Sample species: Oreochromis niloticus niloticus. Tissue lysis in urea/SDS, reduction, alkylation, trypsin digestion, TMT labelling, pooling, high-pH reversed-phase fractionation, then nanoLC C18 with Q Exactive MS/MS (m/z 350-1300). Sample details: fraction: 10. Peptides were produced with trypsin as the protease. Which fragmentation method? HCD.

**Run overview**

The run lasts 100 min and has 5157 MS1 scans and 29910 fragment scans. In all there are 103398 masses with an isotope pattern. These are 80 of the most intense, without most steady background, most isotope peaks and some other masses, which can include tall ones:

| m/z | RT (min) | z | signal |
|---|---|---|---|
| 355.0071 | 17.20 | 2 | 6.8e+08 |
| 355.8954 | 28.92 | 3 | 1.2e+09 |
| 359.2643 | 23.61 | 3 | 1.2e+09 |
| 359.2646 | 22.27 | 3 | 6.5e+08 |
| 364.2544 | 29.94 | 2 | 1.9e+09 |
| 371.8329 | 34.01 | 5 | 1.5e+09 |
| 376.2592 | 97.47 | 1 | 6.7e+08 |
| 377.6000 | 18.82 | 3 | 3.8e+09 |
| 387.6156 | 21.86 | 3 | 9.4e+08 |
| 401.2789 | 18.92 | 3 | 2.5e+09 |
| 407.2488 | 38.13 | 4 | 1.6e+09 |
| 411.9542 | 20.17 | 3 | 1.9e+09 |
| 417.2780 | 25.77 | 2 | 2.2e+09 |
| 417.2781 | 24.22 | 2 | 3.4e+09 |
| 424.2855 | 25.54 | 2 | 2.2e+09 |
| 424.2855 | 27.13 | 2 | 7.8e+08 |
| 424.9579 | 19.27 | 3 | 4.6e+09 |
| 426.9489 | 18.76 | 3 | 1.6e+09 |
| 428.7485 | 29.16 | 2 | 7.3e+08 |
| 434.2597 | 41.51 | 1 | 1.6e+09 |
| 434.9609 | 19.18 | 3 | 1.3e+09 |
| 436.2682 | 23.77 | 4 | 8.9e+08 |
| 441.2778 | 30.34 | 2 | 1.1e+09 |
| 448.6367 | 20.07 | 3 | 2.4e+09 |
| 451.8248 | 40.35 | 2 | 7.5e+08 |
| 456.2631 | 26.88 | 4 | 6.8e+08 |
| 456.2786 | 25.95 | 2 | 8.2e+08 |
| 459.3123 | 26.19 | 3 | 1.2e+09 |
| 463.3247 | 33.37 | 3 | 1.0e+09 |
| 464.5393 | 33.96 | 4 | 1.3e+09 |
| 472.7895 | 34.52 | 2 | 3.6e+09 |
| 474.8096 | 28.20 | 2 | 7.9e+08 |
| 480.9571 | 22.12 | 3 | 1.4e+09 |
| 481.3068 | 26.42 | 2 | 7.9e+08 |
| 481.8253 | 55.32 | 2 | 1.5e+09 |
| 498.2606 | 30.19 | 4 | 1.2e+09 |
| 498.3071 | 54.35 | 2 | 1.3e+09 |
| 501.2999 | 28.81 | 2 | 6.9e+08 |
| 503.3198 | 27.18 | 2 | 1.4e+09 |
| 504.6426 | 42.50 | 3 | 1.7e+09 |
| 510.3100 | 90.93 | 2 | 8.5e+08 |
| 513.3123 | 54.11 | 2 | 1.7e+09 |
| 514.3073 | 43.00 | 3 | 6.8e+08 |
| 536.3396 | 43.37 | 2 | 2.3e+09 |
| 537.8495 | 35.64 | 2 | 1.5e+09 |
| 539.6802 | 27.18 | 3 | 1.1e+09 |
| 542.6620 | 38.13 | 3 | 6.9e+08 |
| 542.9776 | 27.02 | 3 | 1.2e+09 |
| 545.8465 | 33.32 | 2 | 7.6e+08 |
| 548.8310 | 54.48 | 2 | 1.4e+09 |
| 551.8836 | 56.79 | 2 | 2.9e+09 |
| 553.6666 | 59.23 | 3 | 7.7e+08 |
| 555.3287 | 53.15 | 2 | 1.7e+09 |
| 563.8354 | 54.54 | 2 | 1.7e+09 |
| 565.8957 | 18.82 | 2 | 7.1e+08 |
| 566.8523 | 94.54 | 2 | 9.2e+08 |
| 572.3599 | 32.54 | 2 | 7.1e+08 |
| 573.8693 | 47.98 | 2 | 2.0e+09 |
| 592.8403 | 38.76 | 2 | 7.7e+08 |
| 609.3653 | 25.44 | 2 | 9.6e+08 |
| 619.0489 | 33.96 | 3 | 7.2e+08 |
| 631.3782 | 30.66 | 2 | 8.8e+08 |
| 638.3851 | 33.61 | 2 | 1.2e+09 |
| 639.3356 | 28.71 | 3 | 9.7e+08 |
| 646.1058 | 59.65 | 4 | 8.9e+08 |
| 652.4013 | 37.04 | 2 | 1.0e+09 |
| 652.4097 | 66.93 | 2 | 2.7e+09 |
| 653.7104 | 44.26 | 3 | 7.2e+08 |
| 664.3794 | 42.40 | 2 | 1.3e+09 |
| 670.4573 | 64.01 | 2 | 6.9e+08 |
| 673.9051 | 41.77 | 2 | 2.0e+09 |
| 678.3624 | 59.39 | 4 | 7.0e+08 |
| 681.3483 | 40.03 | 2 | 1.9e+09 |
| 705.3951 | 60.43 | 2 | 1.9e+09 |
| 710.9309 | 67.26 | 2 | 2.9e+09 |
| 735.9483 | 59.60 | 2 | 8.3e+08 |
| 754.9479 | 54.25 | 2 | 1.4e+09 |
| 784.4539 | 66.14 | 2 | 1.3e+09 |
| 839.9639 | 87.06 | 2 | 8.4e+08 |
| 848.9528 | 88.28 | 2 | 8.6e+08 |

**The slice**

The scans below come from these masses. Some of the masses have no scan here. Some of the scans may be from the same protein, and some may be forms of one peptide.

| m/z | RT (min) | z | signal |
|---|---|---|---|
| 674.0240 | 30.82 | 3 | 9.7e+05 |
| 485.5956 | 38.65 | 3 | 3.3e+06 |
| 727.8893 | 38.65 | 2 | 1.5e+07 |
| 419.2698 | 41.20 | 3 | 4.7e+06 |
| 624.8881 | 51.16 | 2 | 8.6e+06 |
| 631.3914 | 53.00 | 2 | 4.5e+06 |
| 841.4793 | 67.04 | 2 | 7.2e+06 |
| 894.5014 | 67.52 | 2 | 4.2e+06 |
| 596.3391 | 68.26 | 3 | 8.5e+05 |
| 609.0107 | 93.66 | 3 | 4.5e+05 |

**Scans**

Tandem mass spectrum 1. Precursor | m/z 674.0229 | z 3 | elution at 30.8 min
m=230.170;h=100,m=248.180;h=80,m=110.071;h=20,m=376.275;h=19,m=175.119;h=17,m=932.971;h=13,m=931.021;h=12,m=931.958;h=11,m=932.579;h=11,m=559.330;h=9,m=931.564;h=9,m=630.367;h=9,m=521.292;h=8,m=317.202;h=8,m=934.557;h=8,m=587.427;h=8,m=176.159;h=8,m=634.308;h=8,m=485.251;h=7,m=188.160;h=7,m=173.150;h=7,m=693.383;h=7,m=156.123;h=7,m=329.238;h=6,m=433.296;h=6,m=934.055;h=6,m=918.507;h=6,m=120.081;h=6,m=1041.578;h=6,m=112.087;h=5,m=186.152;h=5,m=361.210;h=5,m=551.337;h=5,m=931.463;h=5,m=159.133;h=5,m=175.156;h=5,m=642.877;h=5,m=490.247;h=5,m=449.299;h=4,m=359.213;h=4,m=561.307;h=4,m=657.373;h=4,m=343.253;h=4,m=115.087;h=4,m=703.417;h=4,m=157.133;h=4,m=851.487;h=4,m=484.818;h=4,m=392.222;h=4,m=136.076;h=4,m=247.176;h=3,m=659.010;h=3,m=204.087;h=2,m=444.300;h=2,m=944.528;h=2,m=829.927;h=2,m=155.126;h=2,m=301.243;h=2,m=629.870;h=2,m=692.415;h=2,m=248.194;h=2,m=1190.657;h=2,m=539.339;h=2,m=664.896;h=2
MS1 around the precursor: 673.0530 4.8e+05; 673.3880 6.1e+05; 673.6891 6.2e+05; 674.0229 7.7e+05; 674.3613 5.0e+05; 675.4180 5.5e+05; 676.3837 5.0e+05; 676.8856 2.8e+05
Ion assignments:
230.170: whole tag
376.275: y1
521.292: y8++
634.308: b4
693.383: y11++
1041.578: y8
112.087: imm(R-NH3)
361.210: b1
703.417: y4
944.528: y7
829.927: y14++
Shortlist:
* (+229.16)-MGTDSTRPPSGPTEK(+229.16) as its M+1 isotope (moderate, 75%)
* something else (very weak, 25%)

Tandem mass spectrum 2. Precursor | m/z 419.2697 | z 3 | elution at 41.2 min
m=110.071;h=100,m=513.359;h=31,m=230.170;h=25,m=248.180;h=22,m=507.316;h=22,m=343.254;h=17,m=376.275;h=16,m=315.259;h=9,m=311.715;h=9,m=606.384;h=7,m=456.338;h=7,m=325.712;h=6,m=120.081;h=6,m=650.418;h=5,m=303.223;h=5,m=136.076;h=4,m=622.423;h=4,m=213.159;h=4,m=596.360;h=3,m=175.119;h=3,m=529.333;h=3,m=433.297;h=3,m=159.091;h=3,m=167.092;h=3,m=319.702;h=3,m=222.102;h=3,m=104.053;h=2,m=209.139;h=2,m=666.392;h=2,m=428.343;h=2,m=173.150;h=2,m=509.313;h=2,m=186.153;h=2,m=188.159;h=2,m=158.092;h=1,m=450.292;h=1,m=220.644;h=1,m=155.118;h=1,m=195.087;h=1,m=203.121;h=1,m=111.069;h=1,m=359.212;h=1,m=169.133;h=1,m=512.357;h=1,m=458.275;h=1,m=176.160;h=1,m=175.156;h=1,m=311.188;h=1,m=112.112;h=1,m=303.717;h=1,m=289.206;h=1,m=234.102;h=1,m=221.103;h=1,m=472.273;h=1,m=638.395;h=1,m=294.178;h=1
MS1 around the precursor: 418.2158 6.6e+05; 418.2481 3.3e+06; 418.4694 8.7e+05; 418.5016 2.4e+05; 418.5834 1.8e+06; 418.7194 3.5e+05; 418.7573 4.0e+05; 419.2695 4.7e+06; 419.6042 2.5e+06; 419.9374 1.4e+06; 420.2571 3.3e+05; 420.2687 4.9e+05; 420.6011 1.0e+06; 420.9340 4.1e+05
Ion assignments:
110.071: imm(H)
513.359: b3
230.170: whole tag
507.316: y2
343.254: b1
376.275: y1
315.259: a1
606.384: y3
456.338: b2
325.712: b4++
650.418: b4
622.423: a4
167.092: int(GH-CO)
104.053: imm(M)
428.343: a2
195.087: int(GH)
Shortlist:
* (+229.16)-LIGHVMK(+229.16) (very strong, 99%)

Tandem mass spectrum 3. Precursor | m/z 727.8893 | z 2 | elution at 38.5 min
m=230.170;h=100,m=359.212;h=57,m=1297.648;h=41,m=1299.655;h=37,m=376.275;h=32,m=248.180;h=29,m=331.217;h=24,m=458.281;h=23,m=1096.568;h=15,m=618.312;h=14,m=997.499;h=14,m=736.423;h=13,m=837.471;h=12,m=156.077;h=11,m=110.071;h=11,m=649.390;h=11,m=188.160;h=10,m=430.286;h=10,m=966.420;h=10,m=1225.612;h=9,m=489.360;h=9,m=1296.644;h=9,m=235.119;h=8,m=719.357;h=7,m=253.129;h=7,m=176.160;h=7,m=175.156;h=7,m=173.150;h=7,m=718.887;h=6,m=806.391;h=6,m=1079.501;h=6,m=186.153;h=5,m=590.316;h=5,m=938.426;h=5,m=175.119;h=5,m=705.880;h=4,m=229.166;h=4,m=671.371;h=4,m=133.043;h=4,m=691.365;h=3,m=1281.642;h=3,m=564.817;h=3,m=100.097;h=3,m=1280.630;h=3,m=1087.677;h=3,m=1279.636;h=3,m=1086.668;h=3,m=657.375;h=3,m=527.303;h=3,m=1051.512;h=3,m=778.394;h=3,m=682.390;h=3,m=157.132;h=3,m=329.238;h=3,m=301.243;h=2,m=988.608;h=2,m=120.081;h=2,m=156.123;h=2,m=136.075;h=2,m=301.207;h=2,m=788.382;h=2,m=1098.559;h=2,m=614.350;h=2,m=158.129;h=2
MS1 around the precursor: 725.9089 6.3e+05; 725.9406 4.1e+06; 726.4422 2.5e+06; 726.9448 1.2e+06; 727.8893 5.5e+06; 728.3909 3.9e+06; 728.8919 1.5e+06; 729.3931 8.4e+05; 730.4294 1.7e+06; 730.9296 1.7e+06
Ion assignments:
230.170: whole tag
359.212: b1
376.275: y1
331.217: a1
458.281: b2
1096.568: y7
618.312: b3
997.499: y6
736.423: y4
837.471: y5
649.390: y3
430.286: a2
966.420: b6
489.360: y2
719.357: b4
718.887: p-H2O++
806.391: b5
1079.501: b7
590.316: a3
938.426: a6
133.043: imm(C(cam))
691.365: a4
1051.512: a7
778.394: a5
788.382: b5-H2O
Shortlist:
* (+229.16)-EVC(+57.02)TSC(+57.02)LK(+229.16) (very strong, 99%)

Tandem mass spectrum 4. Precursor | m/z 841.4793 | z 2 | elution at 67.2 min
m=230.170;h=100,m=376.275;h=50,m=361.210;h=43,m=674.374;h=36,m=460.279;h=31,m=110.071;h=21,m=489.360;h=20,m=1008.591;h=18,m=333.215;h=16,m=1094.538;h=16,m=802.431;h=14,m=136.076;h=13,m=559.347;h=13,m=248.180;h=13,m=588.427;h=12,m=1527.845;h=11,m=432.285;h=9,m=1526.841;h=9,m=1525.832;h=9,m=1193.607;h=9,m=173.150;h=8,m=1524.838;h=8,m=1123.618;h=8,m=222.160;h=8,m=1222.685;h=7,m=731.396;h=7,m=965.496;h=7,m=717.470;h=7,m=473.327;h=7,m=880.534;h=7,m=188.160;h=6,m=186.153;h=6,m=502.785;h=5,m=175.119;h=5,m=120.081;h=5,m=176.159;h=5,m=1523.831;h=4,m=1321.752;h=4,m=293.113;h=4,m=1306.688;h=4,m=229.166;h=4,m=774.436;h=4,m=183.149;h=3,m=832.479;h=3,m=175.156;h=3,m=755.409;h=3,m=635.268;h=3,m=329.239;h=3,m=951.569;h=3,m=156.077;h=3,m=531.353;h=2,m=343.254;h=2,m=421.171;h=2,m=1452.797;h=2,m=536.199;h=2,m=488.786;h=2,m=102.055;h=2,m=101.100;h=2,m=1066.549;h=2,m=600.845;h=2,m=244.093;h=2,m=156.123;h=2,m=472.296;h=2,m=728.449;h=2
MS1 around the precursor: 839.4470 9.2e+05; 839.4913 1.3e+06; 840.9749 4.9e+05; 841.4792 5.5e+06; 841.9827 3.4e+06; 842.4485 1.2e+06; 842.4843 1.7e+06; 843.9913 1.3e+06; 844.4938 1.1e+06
Ion assignments:
230.170: whole tag
376.275: y1
361.210: b1
674.374: b4
460.279: b2
489.360: y2
1008.591: y7
333.215: a1
1094.538: b8
802.431: b6
136.076: imm(Y)
559.347: b3
588.427: y3
432.285: a2
1193.607: b9
1123.618: y8
1222.685: y9
731.396: b5
965.496: b7
717.470: y4
880.534: y5
1321.752: y10
293.113: int(YE)
1306.688: b10
774.436: a6
832.479: p-H2O++
951.569: y6
531.353: a3
421.171: int(GAYE)
102.055: imm(E)
1066.549: a8
244.093: int(DGA)
Shortlist:
* (+229.16)-MVVDGAYEVIK(+229.16) (very strong, 99%)

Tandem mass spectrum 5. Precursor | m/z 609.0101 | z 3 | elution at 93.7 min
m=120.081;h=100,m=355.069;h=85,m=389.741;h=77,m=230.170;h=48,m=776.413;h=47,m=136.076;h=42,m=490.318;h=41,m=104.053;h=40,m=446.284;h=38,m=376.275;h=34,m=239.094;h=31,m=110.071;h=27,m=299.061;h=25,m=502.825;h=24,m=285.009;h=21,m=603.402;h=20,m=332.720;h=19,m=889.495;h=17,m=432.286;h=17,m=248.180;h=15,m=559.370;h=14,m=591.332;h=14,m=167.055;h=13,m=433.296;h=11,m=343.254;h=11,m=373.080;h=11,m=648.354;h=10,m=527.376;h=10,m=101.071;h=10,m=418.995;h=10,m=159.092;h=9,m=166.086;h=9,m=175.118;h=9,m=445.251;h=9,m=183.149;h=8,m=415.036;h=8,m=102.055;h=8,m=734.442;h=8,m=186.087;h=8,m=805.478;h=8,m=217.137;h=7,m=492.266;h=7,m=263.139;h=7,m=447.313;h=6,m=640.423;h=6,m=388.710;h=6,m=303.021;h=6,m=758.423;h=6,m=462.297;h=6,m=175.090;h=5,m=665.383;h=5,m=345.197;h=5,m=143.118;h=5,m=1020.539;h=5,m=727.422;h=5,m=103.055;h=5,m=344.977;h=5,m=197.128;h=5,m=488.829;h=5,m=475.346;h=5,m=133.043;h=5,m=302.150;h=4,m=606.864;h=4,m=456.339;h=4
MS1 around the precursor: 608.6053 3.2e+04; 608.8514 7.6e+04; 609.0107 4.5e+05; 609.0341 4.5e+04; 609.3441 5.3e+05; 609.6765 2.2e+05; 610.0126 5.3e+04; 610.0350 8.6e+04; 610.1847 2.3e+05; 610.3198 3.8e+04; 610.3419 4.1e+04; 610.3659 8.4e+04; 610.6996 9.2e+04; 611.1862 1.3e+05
Ion assignments:
120.081: imm(F)
230.170: whole tag
776.413: b5
490.318: y2
104.053: imm(M)
376.275: y1
603.402: y3
889.495: b6
591.332: b3
648.354: b4
101.071: imm(Q)
734.442: y4
805.478: y5
492.266: b2
345.197: b1
1020.539: b7
Shortlist:
* (+229.16)-DFVGQIMAMLNK(+229.16) (very strong, 99%)

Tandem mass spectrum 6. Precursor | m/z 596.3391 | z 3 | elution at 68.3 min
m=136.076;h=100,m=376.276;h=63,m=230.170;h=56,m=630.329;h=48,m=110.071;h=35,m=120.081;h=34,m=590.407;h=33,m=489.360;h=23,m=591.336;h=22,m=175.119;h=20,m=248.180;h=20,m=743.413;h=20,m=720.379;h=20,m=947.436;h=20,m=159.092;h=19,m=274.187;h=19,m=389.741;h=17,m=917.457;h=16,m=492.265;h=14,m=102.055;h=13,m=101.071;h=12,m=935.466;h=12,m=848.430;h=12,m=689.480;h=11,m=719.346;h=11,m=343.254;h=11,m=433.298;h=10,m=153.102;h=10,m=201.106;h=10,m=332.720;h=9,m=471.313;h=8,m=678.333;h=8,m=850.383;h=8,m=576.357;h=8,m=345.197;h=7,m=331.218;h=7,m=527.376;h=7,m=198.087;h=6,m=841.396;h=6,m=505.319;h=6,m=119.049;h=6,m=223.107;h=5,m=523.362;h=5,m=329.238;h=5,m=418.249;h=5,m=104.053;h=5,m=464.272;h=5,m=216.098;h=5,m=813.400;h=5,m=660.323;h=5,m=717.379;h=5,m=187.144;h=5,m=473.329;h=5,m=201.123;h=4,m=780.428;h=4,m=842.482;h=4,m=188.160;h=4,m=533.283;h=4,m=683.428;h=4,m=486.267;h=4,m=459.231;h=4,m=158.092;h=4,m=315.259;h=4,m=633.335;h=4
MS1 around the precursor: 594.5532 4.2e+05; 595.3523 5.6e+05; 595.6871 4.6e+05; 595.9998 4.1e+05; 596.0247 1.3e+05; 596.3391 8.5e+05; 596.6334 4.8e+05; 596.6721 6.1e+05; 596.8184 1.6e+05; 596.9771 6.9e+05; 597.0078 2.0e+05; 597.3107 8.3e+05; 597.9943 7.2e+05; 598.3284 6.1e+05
Ion assignments:
136.076: imm(Y)
376.276: y1
230.170: whole tag
120.081: imm(F)
590.407: y3
489.360: y2
591.336: b3
720.379: b4
917.457: b6-H2O
492.265: b2
102.055: imm(E)
101.071: imm(Q)
935.466: b6
848.430: b5
689.480: y4
345.197: b1
198.087: int(QS-H2O)
464.272: a2
216.098: int(QS)
201.123: int(VT)
Shortlist:
* (+229.16)-DFVEQSYVTLK(+229.16) (very strong, 99%)

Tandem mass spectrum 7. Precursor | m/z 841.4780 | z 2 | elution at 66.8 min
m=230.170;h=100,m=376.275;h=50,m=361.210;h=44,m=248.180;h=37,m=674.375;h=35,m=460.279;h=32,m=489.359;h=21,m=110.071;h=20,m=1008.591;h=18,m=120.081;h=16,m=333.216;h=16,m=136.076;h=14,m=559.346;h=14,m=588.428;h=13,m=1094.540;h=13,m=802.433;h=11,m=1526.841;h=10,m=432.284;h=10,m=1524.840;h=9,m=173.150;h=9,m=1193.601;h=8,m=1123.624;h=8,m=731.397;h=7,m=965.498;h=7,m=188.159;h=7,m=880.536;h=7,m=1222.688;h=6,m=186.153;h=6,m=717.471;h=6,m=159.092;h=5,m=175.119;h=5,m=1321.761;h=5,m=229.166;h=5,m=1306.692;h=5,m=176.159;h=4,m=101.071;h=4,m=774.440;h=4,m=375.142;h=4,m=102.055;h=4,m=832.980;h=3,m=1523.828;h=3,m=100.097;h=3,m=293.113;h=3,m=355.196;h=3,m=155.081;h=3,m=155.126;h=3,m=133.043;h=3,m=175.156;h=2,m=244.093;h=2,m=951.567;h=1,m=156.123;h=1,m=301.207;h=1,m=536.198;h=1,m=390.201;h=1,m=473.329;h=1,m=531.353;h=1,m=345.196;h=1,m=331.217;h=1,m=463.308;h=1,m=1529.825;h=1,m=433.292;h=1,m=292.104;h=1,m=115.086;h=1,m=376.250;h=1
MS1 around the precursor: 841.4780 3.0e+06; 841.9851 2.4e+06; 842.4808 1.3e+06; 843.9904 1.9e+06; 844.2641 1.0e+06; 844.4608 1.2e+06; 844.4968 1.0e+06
The same precursor as scan 4 and at about the same time. Shared peaks include that scan's y3, y4, y5, y6, y7, y8, y9 and y10.
Ion assignments:
230.170: whole tag
376.275: y1
361.210: b1
674.375: b4
460.279: b2
489.359: y2
1008.591: y7
333.216: a1
136.076: imm(Y)
559.346: b3
588.428: y3
1094.540: b8
802.433: b6
432.284: a2
1193.601: b9
1123.624: y8
731.397: b5
965.498: b7
880.536: y5
1222.688: y9
717.471: y4
1321.761: y10
1306.692: b10
774.440: a6
102.055: imm(E)
293.113: int(YE)
244.093: int(DGA)
951.567: y6
531.353: a3
Shortlist:
* (+229.16)-MVVDGAYEVIK(+229.16) (very strong, 99%)

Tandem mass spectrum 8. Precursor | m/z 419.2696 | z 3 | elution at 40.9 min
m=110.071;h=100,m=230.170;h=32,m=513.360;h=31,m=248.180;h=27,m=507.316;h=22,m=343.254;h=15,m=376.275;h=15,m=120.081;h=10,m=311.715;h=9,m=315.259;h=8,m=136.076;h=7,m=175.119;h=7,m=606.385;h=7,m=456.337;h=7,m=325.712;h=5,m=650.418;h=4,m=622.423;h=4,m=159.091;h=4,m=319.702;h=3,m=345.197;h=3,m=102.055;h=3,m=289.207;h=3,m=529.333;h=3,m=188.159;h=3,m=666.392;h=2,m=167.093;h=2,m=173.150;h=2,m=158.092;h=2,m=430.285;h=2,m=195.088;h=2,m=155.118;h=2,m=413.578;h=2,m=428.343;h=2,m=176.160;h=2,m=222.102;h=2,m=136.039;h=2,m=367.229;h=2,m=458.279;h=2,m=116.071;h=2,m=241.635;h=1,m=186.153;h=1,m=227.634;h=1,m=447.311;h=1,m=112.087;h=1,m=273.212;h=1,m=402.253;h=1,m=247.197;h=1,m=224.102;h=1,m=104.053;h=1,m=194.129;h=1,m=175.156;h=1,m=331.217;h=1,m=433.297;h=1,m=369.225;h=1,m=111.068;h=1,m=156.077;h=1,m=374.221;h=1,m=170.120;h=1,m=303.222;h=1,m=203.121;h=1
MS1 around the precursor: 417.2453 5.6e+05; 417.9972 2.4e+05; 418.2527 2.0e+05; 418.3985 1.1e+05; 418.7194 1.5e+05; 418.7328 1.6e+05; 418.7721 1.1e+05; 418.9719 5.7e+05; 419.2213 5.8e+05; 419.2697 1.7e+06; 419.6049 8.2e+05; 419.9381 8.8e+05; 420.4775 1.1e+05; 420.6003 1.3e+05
The same precursor as scan 2 and at about the same time. Shared peaks include scan 2's b1, b2, b3, b4, b4++, y1, y2 and y3.
Ion assignments:
110.071: imm(H)
230.170: whole tag
513.360: b3
507.316: y2
343.254: b1
376.275: y1
315.259: a1
606.385: y3
456.337: b2
325.712: b4++
650.418: b4
622.423: a4
167.093: int(GH-CO)
195.088: int(GH)
428.343: a2
104.053: imm(M)
Shortlist:
* (+229.16)-LIGHVMK(+229.16) (very strong, 98%)

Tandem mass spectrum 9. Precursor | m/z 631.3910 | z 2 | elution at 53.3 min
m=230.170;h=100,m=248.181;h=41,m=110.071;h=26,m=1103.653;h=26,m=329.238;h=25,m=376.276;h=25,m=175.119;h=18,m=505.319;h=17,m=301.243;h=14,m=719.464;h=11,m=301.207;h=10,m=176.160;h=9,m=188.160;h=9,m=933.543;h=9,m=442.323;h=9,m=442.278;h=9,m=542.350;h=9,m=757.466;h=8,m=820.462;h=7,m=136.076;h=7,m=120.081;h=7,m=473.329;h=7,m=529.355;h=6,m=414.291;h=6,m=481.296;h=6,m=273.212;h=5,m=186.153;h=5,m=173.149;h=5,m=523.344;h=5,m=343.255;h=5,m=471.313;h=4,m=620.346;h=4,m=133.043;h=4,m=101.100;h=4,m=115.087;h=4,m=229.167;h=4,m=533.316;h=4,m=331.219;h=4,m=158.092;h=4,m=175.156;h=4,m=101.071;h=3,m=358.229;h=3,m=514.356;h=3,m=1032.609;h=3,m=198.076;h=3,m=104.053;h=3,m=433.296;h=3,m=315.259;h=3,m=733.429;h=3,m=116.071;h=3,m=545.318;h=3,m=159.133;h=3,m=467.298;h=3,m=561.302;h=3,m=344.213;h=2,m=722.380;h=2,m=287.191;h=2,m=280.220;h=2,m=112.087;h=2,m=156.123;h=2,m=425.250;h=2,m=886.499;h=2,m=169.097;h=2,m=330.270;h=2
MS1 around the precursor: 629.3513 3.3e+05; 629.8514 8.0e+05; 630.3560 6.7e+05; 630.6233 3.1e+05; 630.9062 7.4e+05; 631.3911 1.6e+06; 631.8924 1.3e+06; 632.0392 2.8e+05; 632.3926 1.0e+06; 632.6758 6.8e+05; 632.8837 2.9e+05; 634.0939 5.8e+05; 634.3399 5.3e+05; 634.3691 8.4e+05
Ion assignments:
230.170: whole tag
329.238: b1
376.276: y1
505.319: y2
301.243: a1
933.543: y6
442.323: b2
757.466: b5
820.462: y5
529.355: b3
620.346: y3
733.429: y4
Shortlist:
* (+229.16)-VLSLDEK(+229.16) (very strong, 99%)

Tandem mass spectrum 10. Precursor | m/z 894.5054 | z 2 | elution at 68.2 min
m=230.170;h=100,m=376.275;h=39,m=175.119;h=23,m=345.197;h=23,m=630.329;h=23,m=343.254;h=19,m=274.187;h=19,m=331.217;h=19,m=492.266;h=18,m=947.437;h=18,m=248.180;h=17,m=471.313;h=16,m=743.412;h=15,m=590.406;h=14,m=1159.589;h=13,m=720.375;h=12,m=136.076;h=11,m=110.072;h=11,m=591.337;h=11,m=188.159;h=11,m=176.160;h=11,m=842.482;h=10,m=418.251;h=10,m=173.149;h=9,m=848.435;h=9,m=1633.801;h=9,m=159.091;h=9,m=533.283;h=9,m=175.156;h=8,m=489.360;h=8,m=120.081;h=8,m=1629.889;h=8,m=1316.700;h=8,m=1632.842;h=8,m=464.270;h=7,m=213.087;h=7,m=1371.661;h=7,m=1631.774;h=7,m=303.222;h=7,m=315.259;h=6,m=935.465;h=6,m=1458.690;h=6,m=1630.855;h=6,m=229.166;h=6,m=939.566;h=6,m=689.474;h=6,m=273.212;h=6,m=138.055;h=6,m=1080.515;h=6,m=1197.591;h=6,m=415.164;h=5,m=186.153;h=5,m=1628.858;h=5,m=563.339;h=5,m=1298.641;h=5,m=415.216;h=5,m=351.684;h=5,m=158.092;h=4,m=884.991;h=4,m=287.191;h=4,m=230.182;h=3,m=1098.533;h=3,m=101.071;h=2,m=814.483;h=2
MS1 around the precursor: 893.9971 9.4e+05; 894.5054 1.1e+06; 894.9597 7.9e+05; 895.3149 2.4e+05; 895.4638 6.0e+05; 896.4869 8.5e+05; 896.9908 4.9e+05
Ion assignments:
230.170: whole tag
376.275: y1
345.197: b1
492.266: b2
590.406: y3
720.375: b4
136.076: imm(Y)
591.337: b3
848.435: b5
489.360: y2
120.081: imm(F)
464.270: a2
935.465: b6
939.566: y6
689.474: y4
1080.515: b7-H2O
1197.591: b8
563.339: a3
1298.641: b9
884.991: p-H2O++
1098.533: b7
101.071: imm(Q)
Shortlist:
* (+229.16)-DFVEQSYVTLK(+229.16) as its M+1 isotope (very strong, 99%)

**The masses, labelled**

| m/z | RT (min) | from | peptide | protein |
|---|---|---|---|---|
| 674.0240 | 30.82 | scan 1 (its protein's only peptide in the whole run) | (+229.16)-MGTDSTRPPSGPTEK(+229.16) as its M+1 isotope (uncertain) | MON2, if the peptide is right (rests on one peptide) |
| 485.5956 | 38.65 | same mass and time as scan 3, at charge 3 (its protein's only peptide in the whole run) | (+229.16)-EVC(+57.02)TSC(+57.02)LK(+229.16) | limd2 (rests on one peptide) |
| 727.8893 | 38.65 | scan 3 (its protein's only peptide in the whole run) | (+229.16)-EVC(+57.02)TSC(+57.02)LK(+229.16) | limd2 (rests on one peptide) |
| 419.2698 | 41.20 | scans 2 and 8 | (+229.16)-LIGHVMK(+229.16) | LDHA |
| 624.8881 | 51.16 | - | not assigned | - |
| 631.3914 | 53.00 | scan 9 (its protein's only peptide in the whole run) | (+229.16)-VLSLDEK(+229.16) | GFPT2 (rests on one peptide) |
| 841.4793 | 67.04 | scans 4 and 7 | (+229.16)-MVVDGAYEVIK(+229.16) | LDHA |
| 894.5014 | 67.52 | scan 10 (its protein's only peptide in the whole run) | (+229.16)-DFVEQSYVTLK(+229.16) as its M+1 isotope | NDUFA2 (rests on one peptide) |
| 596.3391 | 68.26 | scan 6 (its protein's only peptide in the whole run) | (+229.16)-DFVEQSYVTLK(+229.16) | NDUFA2 (rests on one peptide) |
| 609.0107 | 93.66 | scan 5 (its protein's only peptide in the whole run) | (+229.16)-DFVGQIMAMLNK(+229.16) | MON2 (rests on one peptide) |

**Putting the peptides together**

- Scans 2, 4, 7 and 8: 2 peptides of L-lactate dehydrogenase (LDHA, A0A669ERP8). These scans cover residues 26-32 and 252-262 of its 351 residues.